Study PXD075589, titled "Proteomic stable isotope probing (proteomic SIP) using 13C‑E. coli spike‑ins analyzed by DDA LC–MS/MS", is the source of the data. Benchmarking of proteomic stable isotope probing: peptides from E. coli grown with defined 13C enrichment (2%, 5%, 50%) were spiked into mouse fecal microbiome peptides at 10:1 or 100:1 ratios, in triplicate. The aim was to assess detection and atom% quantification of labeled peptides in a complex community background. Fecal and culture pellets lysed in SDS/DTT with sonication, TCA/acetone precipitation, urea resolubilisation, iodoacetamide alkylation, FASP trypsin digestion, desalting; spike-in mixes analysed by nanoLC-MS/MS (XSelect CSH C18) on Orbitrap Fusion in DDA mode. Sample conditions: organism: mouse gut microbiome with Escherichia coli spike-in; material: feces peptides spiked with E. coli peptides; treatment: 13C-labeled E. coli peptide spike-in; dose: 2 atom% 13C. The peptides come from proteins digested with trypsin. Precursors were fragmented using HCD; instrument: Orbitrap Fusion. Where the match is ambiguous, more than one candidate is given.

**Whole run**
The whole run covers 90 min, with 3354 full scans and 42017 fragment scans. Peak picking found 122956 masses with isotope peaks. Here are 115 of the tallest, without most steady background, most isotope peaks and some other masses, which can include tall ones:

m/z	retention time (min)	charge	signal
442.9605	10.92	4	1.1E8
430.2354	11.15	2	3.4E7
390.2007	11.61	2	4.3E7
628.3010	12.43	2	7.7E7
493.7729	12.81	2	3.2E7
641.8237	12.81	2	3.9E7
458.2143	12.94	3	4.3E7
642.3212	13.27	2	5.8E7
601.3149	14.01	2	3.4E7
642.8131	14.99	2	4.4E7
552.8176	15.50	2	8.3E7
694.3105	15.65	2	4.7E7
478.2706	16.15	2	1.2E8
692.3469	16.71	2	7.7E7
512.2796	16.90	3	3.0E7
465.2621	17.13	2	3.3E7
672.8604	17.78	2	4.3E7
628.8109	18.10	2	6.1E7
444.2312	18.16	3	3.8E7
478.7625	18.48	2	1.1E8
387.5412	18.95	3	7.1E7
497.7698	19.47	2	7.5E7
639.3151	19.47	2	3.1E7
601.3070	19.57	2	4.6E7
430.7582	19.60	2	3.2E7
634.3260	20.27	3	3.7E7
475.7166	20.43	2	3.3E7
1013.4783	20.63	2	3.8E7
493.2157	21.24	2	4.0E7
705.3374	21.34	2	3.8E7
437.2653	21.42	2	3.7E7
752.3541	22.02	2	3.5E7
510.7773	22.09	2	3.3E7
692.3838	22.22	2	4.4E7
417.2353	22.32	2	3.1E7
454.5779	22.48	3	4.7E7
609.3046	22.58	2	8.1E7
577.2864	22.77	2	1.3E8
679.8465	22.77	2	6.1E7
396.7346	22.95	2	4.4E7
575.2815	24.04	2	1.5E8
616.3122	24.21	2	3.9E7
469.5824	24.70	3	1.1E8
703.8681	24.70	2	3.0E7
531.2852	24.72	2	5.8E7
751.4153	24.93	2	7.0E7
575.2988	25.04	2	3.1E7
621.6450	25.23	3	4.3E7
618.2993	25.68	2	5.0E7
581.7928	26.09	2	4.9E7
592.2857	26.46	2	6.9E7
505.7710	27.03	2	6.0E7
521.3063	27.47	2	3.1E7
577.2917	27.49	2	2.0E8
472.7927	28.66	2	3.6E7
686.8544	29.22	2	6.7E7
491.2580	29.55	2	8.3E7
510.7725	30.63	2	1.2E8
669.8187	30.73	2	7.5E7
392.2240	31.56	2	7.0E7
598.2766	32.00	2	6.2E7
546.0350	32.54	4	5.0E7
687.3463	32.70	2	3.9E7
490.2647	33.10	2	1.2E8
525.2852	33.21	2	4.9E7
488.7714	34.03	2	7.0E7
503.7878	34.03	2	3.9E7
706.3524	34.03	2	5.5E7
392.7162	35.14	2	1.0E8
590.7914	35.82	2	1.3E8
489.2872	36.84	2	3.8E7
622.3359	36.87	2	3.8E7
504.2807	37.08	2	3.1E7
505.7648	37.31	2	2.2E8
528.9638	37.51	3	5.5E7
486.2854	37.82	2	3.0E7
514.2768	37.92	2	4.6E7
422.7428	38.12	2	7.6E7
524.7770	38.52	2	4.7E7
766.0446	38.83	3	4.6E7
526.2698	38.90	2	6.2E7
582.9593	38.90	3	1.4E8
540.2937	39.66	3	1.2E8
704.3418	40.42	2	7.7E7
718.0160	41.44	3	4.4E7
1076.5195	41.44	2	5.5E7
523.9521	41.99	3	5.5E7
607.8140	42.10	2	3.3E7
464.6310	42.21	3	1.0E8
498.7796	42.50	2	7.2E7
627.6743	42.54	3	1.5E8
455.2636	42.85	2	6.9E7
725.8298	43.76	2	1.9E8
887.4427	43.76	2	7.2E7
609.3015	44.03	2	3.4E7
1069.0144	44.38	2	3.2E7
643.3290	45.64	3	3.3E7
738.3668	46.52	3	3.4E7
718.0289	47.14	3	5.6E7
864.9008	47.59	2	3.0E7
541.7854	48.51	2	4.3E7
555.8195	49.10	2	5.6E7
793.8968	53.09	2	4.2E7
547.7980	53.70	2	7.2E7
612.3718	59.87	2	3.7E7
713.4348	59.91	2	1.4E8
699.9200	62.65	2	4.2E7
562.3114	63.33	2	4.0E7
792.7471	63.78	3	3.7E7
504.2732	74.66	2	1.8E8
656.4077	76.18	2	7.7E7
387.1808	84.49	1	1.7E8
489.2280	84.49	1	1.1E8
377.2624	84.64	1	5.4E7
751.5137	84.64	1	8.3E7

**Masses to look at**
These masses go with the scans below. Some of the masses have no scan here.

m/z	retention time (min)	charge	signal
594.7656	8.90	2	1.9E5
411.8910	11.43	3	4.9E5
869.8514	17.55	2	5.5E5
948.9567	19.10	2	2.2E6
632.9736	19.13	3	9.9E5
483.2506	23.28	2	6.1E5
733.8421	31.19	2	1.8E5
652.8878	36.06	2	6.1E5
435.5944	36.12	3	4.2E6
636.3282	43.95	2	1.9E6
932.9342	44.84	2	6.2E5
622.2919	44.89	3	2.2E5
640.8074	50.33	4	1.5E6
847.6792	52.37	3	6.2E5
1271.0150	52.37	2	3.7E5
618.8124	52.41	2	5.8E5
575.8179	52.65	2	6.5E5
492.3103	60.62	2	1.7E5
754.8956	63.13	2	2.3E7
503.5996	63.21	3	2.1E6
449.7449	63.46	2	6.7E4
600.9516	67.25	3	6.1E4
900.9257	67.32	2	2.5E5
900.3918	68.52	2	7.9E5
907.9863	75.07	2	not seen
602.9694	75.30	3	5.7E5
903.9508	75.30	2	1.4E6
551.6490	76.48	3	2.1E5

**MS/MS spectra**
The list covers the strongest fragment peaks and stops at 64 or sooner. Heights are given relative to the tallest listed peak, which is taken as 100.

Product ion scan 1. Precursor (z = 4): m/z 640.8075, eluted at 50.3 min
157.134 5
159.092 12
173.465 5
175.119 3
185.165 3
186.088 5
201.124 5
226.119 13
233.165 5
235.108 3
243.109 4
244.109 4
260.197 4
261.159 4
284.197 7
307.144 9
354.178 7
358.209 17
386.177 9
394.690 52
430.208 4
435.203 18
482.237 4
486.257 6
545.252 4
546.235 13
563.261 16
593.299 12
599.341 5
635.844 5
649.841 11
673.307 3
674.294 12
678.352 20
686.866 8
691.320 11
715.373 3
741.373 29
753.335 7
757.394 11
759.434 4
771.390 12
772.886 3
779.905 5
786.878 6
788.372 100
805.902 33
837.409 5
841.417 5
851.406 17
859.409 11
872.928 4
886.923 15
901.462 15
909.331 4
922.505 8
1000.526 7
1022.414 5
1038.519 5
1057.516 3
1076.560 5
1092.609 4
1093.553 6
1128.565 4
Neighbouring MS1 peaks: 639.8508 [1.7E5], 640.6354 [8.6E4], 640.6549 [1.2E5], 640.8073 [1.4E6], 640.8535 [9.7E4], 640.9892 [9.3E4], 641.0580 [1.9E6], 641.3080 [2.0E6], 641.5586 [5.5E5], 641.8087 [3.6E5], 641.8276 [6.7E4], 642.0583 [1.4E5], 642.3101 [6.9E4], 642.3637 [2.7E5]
Peptide: none found

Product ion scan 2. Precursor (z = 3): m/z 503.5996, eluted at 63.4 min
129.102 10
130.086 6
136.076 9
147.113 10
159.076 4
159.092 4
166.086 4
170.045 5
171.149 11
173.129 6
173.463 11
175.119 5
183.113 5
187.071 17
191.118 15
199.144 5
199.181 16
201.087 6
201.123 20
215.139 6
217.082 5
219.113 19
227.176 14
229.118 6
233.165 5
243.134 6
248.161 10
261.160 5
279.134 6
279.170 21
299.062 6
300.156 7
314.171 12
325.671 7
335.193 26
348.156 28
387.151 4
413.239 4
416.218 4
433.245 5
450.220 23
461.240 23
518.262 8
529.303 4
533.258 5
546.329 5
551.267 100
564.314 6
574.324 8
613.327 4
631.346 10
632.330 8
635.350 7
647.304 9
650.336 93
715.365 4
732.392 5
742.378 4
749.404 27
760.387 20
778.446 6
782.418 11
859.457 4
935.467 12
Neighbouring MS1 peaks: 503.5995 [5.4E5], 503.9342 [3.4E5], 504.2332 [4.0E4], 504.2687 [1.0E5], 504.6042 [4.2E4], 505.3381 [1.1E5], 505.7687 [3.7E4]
Peptide: FAELLGEVVTN[Deamidated]STK [99%]
Identified fragments: 129.102 = y1-H2O, 130.086 = y1-NH3, 147.113 = y1, 159.076 = internal-GE-CO, 171.149 = internal-VV-CO, 173.129 = internal-VT-CO, 183.113 = internal-VT-H2O, 187.071 = internal-GE, 191.118 = a2, 199.144 = internal-VV, 199.181 = internal-LL-CO, 201.087 = internal-AE, 201.123 = internal-VT, 215.139 = internal-EL-CO, 217.082 = internal-TN[Deamidated], 219.113 = b2, 227.176 = internal-LL, 229.118 = internal-EV, 243.134 = internal-EL, 248.161 = y2, 300.156 = internal-LGE, 314.171 = internal-AEL, 325.671 = y6 2+, 335.193 = y3, 348.156 = b3, 413.239 = internal-ELLG, 433.245 = a4, 450.220 = y4, 461.240 = b4, 533.258 = y5-H2O, 546.329 = a5, 551.267 = y5, 574.324 = b5, 631.346 = b6, 632.330 = y6-H2O, 650.336 = y6, 732.392 = a7, 742.378 = b7-H2O, 749.404 = y7, 760.387 = b7, 859.457 = b8, 935.467 = y9

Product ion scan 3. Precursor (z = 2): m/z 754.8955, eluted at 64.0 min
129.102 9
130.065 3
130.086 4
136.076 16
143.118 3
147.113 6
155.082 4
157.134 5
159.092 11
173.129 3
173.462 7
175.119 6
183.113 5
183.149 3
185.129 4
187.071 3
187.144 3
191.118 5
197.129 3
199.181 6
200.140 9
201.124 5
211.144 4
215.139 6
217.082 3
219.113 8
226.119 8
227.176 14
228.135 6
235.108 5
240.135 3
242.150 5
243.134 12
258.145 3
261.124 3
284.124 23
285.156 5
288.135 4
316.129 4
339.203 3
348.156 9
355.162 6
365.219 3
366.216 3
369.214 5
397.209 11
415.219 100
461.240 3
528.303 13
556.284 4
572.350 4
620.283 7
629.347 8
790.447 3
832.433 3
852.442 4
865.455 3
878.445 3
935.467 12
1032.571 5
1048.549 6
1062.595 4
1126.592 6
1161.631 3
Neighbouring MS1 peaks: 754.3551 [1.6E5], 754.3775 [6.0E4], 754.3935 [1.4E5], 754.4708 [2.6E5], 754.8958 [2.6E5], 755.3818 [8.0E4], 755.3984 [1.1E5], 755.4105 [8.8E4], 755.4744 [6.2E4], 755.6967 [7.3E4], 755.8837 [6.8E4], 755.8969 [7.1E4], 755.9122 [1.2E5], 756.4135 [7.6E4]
The same neutral mass as scan 2, in a different charge state. The peaks in common include that scan's b2, b3, b4, y1 and y9.
Peptide: FAELLGEVVTN[Deamidated]STK [75%]
Identified fragments: 129.102 = y1-H2O, 130.086 = y1-NH3, 147.113 = y1, 191.118 = a2, 219.113 = b2, 348.156 = b3, 461.240 = b4, 878.445 = y8, 935.467 = y9, 1048.549 = y10, 1161.631 = y11

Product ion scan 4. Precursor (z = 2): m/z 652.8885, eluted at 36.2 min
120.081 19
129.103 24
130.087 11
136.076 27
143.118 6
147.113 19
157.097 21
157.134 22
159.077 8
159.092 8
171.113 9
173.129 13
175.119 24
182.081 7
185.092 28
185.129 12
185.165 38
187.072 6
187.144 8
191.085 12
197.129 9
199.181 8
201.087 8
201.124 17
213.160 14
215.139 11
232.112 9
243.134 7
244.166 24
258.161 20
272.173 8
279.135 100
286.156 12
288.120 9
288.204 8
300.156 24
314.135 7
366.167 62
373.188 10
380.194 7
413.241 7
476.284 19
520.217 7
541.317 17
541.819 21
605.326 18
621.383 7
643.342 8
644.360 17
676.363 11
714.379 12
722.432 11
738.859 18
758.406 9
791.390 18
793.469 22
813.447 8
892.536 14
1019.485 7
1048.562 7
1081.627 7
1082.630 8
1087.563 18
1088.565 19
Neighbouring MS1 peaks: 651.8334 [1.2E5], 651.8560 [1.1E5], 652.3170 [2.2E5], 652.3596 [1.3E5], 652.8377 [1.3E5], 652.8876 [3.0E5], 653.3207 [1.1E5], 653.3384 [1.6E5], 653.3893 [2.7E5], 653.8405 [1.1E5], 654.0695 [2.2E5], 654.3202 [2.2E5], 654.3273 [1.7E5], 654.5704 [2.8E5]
Peptide: LGELVATHVIPR [90%]
Identified fragments: 143.118 = a2, 171.113 = b2, 175.119 = y1, 272.173 = y2, 300.156 = b3, 413.241 = b4, 621.383 = y5, 722.432 = y6, 793.469 = y7, 892.536 = y8

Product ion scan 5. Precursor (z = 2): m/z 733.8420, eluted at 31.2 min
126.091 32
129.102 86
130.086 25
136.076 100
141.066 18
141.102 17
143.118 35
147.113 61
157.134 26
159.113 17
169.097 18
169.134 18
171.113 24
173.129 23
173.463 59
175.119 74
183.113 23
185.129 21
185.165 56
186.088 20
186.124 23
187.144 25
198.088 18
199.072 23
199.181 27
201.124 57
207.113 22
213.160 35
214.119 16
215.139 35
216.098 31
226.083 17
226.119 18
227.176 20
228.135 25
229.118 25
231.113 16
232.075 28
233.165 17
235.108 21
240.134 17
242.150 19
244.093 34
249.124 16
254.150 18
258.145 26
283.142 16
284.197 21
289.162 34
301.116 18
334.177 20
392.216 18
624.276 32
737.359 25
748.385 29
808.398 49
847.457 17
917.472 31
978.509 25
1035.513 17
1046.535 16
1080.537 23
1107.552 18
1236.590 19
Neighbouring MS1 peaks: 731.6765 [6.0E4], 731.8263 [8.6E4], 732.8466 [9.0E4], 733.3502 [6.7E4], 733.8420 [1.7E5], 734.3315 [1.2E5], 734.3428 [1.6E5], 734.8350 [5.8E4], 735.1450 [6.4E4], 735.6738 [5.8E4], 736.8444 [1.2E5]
Peptide: NENDFVDIQGTSK [80%]
Identified fragments: 129.102 = y1-H2O, 130.086 = y1-NH3, 147.113 = y1, 216.098 = a2, 226.083 = b2-H2O, 244.093 = b2, 392.216 = y4, 748.385 = y7, 847.457 = y8

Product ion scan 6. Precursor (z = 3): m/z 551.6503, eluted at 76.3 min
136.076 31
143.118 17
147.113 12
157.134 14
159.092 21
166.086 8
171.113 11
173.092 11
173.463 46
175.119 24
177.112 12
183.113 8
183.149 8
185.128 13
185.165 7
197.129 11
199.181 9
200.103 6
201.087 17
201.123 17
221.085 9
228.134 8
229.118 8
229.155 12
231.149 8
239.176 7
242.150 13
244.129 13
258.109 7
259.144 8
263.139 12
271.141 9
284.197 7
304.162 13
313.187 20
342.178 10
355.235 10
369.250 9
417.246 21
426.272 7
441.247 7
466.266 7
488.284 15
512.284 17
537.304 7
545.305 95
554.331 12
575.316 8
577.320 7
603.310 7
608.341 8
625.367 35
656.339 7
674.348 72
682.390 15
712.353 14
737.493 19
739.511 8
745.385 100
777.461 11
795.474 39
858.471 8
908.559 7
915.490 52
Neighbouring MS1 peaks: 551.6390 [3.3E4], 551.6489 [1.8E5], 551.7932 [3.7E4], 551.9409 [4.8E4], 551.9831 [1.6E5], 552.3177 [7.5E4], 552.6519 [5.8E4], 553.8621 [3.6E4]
Peptide: IGIAAQALGIAEGALER [99%]
Identified fragments: 143.118 = a2, 157.134 = internal-IA-CO, 171.113 = b2, 173.092 = internal-AE-CO, 175.119 = y1, 185.128 = internal-IA, 200.103 = internal-AQ, 201.087 = internal-AE, 242.150 = internal-GIA, 258.109 = internal-AEG, 271.141 = internal-AAQ, 284.197 = b3, 304.162 = y2, 313.187 = internal-QAL, 342.178 = internal-AAQA, 355.235 = b4, 417.246 = y3, 426.272 = b5, 488.284 = y4, 537.304 = b6-NH3, 545.305 = y5, 554.331 = b6, 608.341 = b7-NH3, 625.367 = b7, 656.339 = y6-H2O, 674.348 = y6, 745.385 = y7, 777.461 = b9-H2O, 795.474 = b9, 858.471 = y8, 908.559 = b10, 915.490 = y9

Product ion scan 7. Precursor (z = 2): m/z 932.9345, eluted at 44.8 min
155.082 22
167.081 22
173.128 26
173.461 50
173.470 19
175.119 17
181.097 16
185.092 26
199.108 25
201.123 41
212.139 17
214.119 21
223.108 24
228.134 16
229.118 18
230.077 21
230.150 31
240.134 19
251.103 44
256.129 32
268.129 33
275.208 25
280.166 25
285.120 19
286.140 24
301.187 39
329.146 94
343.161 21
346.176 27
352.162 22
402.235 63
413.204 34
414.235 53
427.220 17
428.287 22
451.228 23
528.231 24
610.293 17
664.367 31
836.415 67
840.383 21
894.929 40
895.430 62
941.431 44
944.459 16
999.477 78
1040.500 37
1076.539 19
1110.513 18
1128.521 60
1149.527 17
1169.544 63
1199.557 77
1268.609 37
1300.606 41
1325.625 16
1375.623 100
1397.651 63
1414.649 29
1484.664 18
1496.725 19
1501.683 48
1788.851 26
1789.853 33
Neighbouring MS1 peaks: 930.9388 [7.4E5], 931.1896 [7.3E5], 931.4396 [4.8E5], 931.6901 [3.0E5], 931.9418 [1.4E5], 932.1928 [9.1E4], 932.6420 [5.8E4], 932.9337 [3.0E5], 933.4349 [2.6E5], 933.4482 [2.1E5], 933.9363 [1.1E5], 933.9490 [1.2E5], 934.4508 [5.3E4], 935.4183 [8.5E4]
Peptide: YSISNTAEYGDYVTGPK [99%]
Identified fragments: 223.108 = a2, 251.103 = b2, 256.129 = internal-TGP, 301.187 = y3, 346.176 = b3-H2O, 402.235 = y4, 664.367 = y6, 836.415 = y8, 999.477 = y9, 1110.513 = y10-H2O, 1128.521 = y10, 1199.557 = y11, 1300.606 = y12, 1414.649 = y13, 1484.664 = y14-NH3, 1501.683 = y14
Probable second peptide in the scan: GNPTVEVEVTTESGSFGR (2+, m/z 933.45): 175.119 = y1, 610.293 = y6, 840.383 = y8, 941.431 = y9, 1040.500 = y10, 1169.544 = y11, 1268.609 = y12, 1397.651 = y13, 1496.725 = y14

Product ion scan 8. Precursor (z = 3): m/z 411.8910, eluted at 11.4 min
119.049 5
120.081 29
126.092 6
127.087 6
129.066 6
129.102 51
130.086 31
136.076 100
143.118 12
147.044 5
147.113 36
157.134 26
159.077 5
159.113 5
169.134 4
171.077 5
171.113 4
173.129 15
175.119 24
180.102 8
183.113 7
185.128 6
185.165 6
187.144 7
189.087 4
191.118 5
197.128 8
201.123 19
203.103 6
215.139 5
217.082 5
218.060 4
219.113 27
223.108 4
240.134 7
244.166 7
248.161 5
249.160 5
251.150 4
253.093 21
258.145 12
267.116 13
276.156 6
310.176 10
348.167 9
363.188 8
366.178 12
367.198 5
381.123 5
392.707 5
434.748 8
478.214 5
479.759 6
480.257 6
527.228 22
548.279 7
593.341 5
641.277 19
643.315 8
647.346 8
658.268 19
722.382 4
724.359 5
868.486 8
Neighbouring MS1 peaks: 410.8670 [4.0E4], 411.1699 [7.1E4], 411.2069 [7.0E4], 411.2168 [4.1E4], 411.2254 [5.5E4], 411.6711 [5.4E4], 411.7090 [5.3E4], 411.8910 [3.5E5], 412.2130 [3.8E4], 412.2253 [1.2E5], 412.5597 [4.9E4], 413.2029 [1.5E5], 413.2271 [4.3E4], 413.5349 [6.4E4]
Peptide: no peptide assigned

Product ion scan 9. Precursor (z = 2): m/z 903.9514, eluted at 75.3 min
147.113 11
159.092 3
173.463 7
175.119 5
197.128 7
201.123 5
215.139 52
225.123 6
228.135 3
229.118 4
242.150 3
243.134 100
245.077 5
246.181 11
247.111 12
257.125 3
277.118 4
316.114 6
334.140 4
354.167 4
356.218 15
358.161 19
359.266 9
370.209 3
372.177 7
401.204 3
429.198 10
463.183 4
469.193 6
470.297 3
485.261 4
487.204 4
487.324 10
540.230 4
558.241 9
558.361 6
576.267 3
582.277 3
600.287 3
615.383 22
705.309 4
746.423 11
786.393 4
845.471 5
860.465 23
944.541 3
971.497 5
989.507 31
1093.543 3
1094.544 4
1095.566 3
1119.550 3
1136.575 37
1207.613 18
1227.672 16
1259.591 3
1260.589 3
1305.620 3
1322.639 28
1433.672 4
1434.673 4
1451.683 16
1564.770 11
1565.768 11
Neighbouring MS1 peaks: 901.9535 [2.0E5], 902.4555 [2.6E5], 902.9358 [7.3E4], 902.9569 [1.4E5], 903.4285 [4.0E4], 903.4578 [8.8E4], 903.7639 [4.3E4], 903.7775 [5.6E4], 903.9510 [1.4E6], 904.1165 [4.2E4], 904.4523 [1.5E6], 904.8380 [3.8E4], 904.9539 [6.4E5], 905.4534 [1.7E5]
Peptide: IELEDAFENMGAQLVK [99%]
Identified fragments: 147.113 = y1, 215.139 = a2, 225.123 = b2-H2O, 242.150 = internal-QL, 243.134 = b2, 245.077 = internal-ED, 246.181 = y2, 257.125 = internal-GAQ, 277.118 = internal-FE, 316.114 = internal-EDA, 334.140 = internal-DAF, 354.167 = internal-ELE-H2O, 356.218 = b3, 358.161 = internal-LED, 359.266 = y3, 370.209 = internal-GAQL, 372.177 = internal-ELE, 429.198 = internal-LEDA, 463.183 = internal-EDAF, 470.297 = y4-NH3, 485.261 = b4, 487.204 = internal-ELED, 487.324 = y4, 558.361 = y5, 582.277 = b5-H2O, 600.287 = b5, 615.383 = y6, 746.423 = y7, 860.465 = y8, 971.497 = y9-H2O, 989.507 = y9, 1119.550 = y10-NH3, 1136.575 = y10, 1207.613 = y11, 1305.620 = y12-NH3, 1322.639 = y12, 1433.672 = y13-H2O, 1434.673 = y13-H2O iso1, 1451.683 = y13, 1564.770 = y14, 1565.768 = y14 iso1

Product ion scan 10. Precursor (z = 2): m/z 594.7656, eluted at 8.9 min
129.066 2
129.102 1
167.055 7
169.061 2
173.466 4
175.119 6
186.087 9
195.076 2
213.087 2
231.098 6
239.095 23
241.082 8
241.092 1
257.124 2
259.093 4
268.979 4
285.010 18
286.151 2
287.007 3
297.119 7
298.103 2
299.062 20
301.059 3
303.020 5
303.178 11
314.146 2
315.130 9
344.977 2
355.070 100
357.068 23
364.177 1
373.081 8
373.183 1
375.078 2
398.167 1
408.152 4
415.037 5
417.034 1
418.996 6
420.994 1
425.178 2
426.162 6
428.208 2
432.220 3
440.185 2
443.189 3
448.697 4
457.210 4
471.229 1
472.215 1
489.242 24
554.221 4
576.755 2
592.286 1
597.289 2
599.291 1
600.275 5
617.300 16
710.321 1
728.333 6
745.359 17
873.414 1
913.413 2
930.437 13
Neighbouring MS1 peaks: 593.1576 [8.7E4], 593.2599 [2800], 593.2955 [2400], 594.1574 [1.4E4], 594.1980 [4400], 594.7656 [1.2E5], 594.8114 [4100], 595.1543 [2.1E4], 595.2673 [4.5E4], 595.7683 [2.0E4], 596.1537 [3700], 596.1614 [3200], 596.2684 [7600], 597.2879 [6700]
Peptide: EEGQQQGEQR [99%]
Identified fragments: 175.119 = y1, 231.098 = a2, 241.082 = b2-H2O, 259.093 = b2, 286.151 = y2-NH3, 297.119 = internal-EGQ-H2O, 298.103 = b3-H2O, 303.178 = y2, 314.146 = internal-GQQ, 315.130 = internal-EGQ, 364.177 = y6-H2O 2+, 373.183 = y6 2+, 426.162 = b4-H2O, 428.208 = y7-H2O 2+, 432.220 = y3, 443.189 = internal-EGQQ, 457.210 = y8-NH3 2+, 471.229 = y4-H2O, 472.215 = y4-NH3, 489.242 = y4, 554.221 = b5-H2O, 599.291 = y5-H2O, 600.275 = y5-NH3, 617.300 = y5, 728.333 = y6-NH3, 745.359 = y6, 873.414 = y7, 913.413 = y8-NH3, 930.437 = y8

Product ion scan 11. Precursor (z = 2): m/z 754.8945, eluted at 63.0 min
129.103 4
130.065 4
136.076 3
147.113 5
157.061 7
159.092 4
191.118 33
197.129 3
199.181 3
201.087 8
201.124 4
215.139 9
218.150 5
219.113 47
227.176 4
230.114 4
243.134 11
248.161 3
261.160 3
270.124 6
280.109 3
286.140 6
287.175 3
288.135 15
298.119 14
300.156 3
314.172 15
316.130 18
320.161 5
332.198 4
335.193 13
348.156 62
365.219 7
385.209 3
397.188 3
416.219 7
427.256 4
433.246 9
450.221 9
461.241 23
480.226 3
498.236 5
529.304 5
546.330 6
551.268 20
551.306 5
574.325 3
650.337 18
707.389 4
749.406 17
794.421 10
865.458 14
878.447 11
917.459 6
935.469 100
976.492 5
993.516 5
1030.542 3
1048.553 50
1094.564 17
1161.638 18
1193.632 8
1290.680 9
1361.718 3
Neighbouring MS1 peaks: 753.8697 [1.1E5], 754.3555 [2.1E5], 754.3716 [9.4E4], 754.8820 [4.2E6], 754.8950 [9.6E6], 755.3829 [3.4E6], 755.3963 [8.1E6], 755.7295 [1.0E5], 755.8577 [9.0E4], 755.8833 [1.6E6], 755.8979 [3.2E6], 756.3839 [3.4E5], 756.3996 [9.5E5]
The same neutral mass as scan 2, at another charge and at about the same time. Recurring here: scan 2's y1, y2, y3, y4, y5, y6, y7 and y9.
Peptide: FAELLGEVVTN[Deamidated]STK [99%]
Identified fragments: 129.103 = y1-H2O, 147.113 = y1, 191.118 = a2, 199.181 = internal-LL-CO, 201.087 = internal-AE, 201.124 = internal-VT, 215.139 = internal-EL-CO, 219.113 = b2, 227.176 = internal-LL, 243.134 = internal-EL, 248.161 = y2, 286.140 = internal-GEV, 300.156 = internal-LGE, 314.172 = internal-AEL, 320.161 = a3, 335.193 = y3, 348.156 = b3, 385.209 = internal-GEVV, 427.256 = internal-AELL, 433.246 = a4, 450.221 = y4, 461.241 = b4, 546.330 = a5, 551.268 = y5, 574.325 = b5, 650.337 = y6, 749.406 = y7, 878.447 = y8, 917.459 = y9-H2O, 935.469 = y9, 1030.542 = y10-H2O, 1048.553 = y10, 1161.638 = y11, 1290.680 = y12, 1361.718 = y13

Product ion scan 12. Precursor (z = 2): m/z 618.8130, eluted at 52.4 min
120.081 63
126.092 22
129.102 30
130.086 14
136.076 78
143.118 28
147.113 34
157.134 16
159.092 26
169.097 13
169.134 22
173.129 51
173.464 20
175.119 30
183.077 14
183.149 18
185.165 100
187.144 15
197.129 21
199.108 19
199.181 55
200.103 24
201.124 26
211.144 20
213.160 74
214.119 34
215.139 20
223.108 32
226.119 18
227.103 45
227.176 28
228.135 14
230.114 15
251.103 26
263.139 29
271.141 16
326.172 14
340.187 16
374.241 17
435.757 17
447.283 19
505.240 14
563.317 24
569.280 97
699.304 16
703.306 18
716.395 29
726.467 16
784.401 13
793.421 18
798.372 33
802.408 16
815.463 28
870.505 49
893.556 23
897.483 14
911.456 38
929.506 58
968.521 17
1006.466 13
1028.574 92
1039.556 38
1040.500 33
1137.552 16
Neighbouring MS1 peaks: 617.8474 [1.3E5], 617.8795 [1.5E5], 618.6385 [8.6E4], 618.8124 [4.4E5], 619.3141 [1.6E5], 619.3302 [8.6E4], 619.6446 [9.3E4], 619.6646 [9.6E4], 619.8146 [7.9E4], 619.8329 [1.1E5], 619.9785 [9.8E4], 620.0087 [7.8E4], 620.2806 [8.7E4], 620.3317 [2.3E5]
Peptide: VPEIVEEYMK [99%]
Identified fragments: 129.102 = y1-H2O, 130.086 = y1-NH3, 136.076 = immonium Y, 147.113 = y1, 169.134 = a2, 197.129 = b2, 326.172 = b3, 340.187 = internal-PEI, 569.280 = y9 2+, 699.304 = y5, 798.372 = y6, 911.456 = y7, 1040.500 = y8, 1137.552 = y9

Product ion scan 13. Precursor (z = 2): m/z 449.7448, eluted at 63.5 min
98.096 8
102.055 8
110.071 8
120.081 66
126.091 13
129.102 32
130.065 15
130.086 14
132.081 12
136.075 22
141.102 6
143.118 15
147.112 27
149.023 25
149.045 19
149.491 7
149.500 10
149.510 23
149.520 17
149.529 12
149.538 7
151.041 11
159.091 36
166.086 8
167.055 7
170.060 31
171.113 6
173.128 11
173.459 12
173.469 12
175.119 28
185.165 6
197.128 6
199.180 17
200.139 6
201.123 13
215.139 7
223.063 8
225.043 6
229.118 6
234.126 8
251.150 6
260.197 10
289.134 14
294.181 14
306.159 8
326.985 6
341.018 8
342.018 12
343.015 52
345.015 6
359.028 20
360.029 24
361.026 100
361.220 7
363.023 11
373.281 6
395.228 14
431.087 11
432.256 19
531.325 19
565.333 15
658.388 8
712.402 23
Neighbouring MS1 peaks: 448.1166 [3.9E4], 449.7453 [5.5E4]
Peptide: WFGITFK [80%]
Identified fragments: 120.081 = immonium F, 129.102 = y1-H2O, 130.086 = y1-NH3, 147.112 = y1, 159.091 = immonium W, 294.181 = y2, 306.159 = a2, 395.228 = y3, 565.333 = y5, 712.402 = y6

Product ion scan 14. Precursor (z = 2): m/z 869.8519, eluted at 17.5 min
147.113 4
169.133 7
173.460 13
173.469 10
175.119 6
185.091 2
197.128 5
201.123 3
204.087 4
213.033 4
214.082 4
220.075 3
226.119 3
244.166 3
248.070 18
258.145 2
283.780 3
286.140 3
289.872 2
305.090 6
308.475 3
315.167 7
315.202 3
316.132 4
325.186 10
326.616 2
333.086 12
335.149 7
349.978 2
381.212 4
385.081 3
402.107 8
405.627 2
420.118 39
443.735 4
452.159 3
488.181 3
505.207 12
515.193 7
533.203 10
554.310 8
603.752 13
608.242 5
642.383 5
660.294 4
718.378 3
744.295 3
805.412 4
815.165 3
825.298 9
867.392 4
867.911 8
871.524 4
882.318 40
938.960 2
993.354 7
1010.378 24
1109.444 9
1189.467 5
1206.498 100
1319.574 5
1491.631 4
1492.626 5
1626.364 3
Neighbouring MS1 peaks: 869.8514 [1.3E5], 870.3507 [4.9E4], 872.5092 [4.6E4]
Peptide: SC[Carbamidomethyl]GDLPVQGGC[Carbamidomethyl]GSEC[Carbamidomethyl]R [99%]
Identified fragments: 169.133 = internal-PV-CO, 175.119 = y1, 197.128 = internal-PV, 220.075 = a2, 248.070 = b2, 286.140 = internal-GDL, 305.090 = b3, 325.186 = internal-PVQ, 333.086 = internal-C[Carbamidomethyl]GD, 335.149 = y2, 402.107 = b4-H2O, 420.118 = b4, 505.207 = a5, 515.193 = b5-H2O, 533.203 = b5, 603.752 = y11 2+, 608.242 = y5, 660.294 = y12 2+, 825.298 = y7, 882.318 = y8, 993.354 = y9-NH3, 1010.378 = y9, 1109.444 = y10, 1189.467 = y11-NH3, 1206.498 = y11, 1319.574 = y12, 1491.631 = y14, 1492.626 = y14 iso1

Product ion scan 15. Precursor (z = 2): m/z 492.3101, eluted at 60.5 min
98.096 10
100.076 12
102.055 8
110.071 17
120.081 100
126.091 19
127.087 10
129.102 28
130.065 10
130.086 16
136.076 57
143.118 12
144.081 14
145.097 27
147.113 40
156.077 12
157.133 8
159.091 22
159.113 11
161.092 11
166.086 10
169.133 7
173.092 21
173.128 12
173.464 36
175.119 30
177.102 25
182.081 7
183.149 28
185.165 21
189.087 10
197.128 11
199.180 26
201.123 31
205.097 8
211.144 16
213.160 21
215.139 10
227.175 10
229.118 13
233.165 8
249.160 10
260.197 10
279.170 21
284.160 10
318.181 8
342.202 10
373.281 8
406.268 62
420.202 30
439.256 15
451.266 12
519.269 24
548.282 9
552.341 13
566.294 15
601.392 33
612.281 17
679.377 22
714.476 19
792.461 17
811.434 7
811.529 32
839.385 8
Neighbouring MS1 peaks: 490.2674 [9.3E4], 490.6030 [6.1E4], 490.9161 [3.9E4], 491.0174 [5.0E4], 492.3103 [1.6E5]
Peptide: ATPLLDLIK [99%]
Identified fragments: 129.102 = y1-H2O, 130.086 = y1-NH3, 145.097 = a2, 147.113 = y1, 173.092 = b2, 260.197 = y2, 342.202 = internal-LLD, 373.281 = y3, 406.268 = y7 2+, 439.256 = internal-PLLD, 552.341 = internal-PLLDL, 601.392 = y5, 714.476 = y6, 811.529 = y7

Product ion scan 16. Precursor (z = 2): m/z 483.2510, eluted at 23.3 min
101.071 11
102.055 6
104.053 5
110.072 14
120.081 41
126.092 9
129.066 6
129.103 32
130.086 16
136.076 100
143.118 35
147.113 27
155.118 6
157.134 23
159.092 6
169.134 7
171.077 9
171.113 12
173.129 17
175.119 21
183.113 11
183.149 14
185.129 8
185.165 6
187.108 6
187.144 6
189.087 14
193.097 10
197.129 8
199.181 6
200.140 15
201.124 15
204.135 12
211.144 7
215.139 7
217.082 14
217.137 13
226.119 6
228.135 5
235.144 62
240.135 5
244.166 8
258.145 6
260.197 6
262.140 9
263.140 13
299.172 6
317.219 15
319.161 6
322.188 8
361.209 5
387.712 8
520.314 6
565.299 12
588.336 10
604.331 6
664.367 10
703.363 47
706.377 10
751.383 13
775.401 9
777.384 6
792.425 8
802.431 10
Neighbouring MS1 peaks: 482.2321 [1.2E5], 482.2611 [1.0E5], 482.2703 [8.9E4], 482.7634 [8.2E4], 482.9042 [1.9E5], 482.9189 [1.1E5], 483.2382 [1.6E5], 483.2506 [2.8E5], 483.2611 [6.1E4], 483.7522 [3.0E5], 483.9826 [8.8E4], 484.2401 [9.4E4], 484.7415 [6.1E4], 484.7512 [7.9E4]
Peptide: YVDGVDGLK [90%]
Identified fragments: 129.103 = y1-H2O, 130.086 = y1-NH3, 136.076 = immonium Y, 147.113 = y1, 235.144 = a2, 260.197 = y2, 263.140 = b2, 317.219 = y3, 588.336 = y6, 703.363 = y7, 802.431 = y8

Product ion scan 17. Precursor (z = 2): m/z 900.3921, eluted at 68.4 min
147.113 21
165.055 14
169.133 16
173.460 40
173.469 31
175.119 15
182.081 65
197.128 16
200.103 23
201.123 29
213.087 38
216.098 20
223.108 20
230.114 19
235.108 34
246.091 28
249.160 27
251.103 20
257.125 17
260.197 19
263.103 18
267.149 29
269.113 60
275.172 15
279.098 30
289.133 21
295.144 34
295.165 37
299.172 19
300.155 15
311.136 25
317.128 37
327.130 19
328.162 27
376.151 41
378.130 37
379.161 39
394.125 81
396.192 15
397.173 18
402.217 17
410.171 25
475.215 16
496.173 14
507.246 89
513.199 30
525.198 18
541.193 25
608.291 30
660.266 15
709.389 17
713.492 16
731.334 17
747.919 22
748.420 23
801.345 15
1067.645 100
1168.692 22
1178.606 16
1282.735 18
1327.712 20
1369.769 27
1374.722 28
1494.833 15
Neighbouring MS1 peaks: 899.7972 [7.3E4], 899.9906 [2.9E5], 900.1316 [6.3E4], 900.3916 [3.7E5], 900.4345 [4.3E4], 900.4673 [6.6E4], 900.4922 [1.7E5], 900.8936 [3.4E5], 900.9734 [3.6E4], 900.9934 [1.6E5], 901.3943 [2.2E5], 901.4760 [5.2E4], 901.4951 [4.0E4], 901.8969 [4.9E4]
Peptide: YDDFFLSSTQAQQSY [99%]
Identified fragments: 182.081 = y1, 251.103 = a2, 269.113 = y2, 279.098 = b2, 328.162 = internal-QAQ, 378.130 = internal-DDF, 379.161 = y3-H2O, 394.125 = b3, 397.173 = y3, 410.171 = internal-DFF, 513.199 = a4, 525.198 = internal-DDFF, 541.193 = b4, 801.345 = b6

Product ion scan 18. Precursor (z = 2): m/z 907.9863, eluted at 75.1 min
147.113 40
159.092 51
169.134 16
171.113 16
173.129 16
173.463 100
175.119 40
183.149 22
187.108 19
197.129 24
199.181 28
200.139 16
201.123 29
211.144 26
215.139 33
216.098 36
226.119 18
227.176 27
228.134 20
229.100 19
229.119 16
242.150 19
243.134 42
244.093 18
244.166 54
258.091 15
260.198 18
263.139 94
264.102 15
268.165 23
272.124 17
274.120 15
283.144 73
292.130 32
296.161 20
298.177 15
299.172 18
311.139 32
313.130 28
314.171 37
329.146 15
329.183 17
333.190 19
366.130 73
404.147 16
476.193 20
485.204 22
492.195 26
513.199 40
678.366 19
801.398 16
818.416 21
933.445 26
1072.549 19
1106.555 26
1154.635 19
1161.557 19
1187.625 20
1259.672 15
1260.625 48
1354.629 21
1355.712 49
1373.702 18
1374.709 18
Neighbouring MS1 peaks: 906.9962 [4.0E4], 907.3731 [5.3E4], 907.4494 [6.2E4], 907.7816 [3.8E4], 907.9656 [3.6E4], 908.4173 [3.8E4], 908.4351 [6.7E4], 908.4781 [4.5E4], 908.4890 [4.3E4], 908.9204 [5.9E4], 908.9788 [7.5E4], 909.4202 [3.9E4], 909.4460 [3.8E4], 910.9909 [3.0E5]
Peptide: ILSQIVDIDGIWEGTR [99%]
Identified fragments: 159.092 = immonium W, 175.119 = y1, 199.181 = a2, 227.176 = b2, 329.183 = internal-LSQ, 333.190 = y3, 801.398 = y7-NH3, 818.416 = y7, 933.445 = y8, 1161.557 = y10, 1260.625 = y11, 1373.702 = y12, 1374.709 = y12 iso1

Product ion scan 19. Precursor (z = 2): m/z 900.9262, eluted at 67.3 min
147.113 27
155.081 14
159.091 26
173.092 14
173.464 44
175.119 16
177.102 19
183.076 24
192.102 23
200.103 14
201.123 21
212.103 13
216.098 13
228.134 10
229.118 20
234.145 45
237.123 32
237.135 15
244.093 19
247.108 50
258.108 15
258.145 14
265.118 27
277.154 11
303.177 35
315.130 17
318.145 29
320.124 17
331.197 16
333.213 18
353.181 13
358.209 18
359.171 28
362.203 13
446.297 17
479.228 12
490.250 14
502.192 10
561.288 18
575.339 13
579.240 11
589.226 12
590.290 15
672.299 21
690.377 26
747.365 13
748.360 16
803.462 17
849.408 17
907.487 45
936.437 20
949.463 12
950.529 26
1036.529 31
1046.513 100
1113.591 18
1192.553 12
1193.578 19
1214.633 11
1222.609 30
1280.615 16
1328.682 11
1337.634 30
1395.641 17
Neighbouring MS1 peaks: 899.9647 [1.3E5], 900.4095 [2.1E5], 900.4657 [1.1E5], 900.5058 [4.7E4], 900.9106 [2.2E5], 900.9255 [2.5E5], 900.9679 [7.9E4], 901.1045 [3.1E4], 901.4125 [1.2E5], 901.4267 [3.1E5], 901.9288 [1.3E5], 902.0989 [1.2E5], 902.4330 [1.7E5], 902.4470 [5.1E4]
Peptide: YTAQDWEGFQELVSK [99%]
Identified fragments: 147.113 = y1, 159.091 = immonium W, 234.145 = y2, 237.123 = a2, 247.108 = b2-H2O, 265.118 = b2, 315.130 = internal-AQD, 318.145 = b3-H2O, 333.213 = y3, 446.297 = y4, 575.339 = y5, 579.240 = b5, 907.487 = y8, 1036.529 = y9, 1222.609 = y10, 1337.634 = y11

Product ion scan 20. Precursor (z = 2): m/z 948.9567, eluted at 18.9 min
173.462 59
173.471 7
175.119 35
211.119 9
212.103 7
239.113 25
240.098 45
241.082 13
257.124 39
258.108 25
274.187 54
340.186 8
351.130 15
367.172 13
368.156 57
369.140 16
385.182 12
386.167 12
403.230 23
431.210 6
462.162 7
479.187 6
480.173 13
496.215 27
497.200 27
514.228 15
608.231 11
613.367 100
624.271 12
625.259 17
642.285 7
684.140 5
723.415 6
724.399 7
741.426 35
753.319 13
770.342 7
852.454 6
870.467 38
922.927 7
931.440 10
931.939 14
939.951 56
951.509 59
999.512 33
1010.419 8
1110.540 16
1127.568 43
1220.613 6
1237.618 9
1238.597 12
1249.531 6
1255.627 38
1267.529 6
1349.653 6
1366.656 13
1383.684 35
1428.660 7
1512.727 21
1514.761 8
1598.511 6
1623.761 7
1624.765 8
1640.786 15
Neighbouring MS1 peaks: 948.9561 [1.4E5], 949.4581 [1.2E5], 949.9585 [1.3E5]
Peptide: QQQEQQQEEQPLEVR [99%]
Identified fragments: 175.119 = y1, 239.113 = b2-H2O, 240.098 = b2-NH3, 257.124 = b2, 258.108 = internal-QE, 274.187 = y2, 340.186 = internal-PLE, 367.172 = b3-H2O, 368.156 = b3-NH3, 385.182 = b3, 386.167 = internal-QQE, 403.230 = y3, 496.215 = b4-H2O, 497.200 = b4-NH3, 514.228 = b4, 613.367 = y5, 624.271 = b5-H2O, 625.259 = b5-NH3, 642.285 = b5, 723.415 = y6-H2O, 724.399 = y6-NH3, 741.426 = y6, 753.319 = b6-NH3, 770.342 = b6, 852.454 = y7-H2O, 870.467 = y7, 939.951 = precursor-H2O 2+, 999.512 = y8, 1010.419 = b8-NH3, 1110.540 = y9-NH3, 1127.568 = y9, 1237.618 = y10-H2O, 1238.597 = y10-NH3, 1255.627 = y10, 1267.529 = b10-NH3, 1366.656 = y11-NH3, 1383.684 = y11, 1512.727 = y12, 1623.761 = y13-NH3, 1624.765 = y13-NH3 iso1, 1640.786 = y13

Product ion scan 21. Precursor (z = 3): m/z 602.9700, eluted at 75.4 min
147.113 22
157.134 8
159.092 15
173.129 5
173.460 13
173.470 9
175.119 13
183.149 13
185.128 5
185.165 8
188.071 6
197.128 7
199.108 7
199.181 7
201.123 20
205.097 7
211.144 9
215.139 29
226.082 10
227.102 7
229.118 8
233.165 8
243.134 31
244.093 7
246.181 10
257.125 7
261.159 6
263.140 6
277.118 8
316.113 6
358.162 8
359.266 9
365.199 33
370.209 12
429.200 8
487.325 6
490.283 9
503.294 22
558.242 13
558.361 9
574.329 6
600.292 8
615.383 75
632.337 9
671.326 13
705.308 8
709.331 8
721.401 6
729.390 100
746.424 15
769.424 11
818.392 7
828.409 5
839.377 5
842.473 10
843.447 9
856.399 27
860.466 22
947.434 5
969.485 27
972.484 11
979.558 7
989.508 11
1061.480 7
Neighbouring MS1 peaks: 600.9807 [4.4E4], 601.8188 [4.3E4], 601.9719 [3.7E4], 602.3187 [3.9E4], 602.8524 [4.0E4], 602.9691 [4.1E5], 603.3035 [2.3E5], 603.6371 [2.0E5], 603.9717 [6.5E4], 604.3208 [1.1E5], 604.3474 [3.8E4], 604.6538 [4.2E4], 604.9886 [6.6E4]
Same neutral mass as scan 9, in a different charge state and at about the same time. Shared peaks include scan 9's y2, y3, y4, y5, y6, y7, y8 and y9.
Peptide: IELEDAFENMGAQLVK [99%]
Identified fragments: 147.113 = y1, 215.139 = a2, 226.082 = internal-EN-H2O, 243.134 = b2, 244.093 = internal-EN, 246.181 = y2, 257.125 = internal-GAQ, 277.118 = internal-FE, 316.113 = internal-EDA, 358.162 = internal-LED, 359.266 = y3, 365.199 = y7-NH3 2+, 370.209 = internal-GAQL, 429.200 = internal-LEDA, 487.325 = y4, 558.361 = y5, 600.292 = b5, 615.383 = y6, 671.326 = b6, 729.390 = y7-NH3, 746.424 = y7, 818.392 = b7, 843.447 = y8-NH3, 860.466 = y8, 947.434 = b8, 972.484 = y9-NH3, 989.508 = y9, 1061.480 = b9

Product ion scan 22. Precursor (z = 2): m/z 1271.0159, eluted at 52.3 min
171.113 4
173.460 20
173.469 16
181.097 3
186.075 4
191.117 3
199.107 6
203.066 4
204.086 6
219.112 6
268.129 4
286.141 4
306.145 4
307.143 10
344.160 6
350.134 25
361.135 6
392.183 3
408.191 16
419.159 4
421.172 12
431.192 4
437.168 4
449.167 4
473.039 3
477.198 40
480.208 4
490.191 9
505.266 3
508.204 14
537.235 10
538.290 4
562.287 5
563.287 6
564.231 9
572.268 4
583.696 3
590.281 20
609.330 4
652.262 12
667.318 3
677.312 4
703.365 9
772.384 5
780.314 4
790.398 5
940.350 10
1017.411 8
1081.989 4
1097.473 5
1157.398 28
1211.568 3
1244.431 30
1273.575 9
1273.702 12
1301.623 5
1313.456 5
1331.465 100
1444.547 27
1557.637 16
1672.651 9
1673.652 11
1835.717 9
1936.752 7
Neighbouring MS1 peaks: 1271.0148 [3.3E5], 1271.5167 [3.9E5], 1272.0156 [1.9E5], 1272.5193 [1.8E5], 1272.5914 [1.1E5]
Peptide: SDFASPTYDLISSGC[Carbamidomethyl]C[Carbamidomethyl]QDETC[Carbamidomethyl]K [99%]
Identified fragments: 171.113 = internal-PT-CO, 181.097 = internal-PT-H2O, 191.117 = internal-FA-CO, 199.107 = internal-PT, 203.066 = b2, 219.112 = internal-FA, 268.129 = internal-SPT-H2O, 286.141 = internal-SPT, 306.145 = internal-FAS, 307.143 = y2, 350.134 = b3, 392.183 = internal-YDL, 408.191 = y3, 421.172 = b4, 477.198 = internal-PTYD, 480.208 = a5, 490.191 = b5-H2O, 505.266 = internal-YDLI, 508.204 = b5, 537.235 = y4, 590.281 = internal-PTYDL, 652.262 = y5, 703.365 = internal-PTYDLI, 780.314 = y6, 940.350 = y7, 1017.411 = y17 2+, 1097.473 = b10, 1157.398 = y9, 1244.431 = y10, 1313.456 = y11-H2O, 1331.465 = y11, 1444.547 = y12, 1557.637 = y13, 1672.651 = y14, 1673.652 = y14 iso1, 1835.717 = y15, 1936.752 = y16

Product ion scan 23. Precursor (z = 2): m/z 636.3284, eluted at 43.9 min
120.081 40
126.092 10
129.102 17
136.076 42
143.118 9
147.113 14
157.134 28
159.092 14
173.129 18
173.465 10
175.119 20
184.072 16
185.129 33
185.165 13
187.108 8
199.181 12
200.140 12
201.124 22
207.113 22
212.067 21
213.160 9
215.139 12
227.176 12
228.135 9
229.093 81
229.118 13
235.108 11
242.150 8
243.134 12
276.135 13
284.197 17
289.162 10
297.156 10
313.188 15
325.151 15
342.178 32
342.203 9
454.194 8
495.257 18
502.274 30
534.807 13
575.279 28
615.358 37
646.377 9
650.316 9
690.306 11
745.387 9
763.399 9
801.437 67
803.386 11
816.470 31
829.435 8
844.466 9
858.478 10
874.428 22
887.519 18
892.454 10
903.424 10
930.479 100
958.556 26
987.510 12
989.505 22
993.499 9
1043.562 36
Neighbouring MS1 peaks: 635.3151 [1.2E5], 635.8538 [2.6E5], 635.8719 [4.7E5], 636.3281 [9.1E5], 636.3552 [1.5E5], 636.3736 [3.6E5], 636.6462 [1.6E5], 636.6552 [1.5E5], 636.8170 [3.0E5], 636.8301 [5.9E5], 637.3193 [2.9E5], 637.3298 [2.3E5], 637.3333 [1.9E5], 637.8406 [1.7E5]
Peptide: NNIEWLNVNR [99%]
Identified fragments: 159.092 = immonium W, 175.119 = y1, 212.067 = b2-NH3, 229.093 = b2, 289.162 = y2, 325.151 = b3-NH3, 342.178 = b3, 454.194 = b4-NH3, 502.274 = y4, 615.358 = y5, 801.437 = y6, 930.479 = y7, 1043.562 = y8

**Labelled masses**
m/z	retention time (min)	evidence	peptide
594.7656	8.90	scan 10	EEGQQQGEQR
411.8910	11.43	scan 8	unknown
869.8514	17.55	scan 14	SC[Carbamidomethyl]GDLPVQGGC[Carbamidomethyl]GSEC[Carbamidomethyl]R
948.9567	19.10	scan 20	QQQEQQQEEQPLEVR
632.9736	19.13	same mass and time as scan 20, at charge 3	QQQEQQQEEQPLEVR
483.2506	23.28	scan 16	YVDGVDGLK
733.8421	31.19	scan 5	NENDFVDIQGTSK (uncertain)
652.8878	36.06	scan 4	LGELVATHVIPR
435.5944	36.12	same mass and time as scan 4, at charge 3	LGELVATHVIPR
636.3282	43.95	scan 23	NNIEWLNVNR
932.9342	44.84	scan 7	YSISNTAEYGDYVTGPK
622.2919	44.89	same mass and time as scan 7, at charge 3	YSISNTAEYGDYVTGPK
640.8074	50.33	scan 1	unknown
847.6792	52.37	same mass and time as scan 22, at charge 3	SDFASPTYDLISSGC[Carbamidomethyl]C[Carbamidomethyl]QDETC[Carbamidomethyl]K
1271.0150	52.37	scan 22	SDFASPTYDLISSGC[Carbamidomethyl]C[Carbamidomethyl]QDETC[Carbamidomethyl]K
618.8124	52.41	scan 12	VPEIVEEYMK
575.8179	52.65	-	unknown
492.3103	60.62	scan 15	ATPLLDLIK
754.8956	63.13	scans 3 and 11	FAELLGEVVTN[Deamidated]STK
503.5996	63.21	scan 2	FAELLGEVVTN[Deamidated]STK
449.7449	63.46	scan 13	WFGITFK (uncertain)
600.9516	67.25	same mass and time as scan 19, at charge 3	YTAQDWEGFQELVSK
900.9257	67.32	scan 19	YTAQDWEGFQELVSK
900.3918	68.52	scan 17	YDDFFLSSTQAQQSY
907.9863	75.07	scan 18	ILSQIVDIDGIWEGTR
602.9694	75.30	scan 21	IELEDAFENMGAQLVK
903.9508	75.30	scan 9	IELEDAFENMGAQLVK
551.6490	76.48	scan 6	IGIAAQALGIAEGALER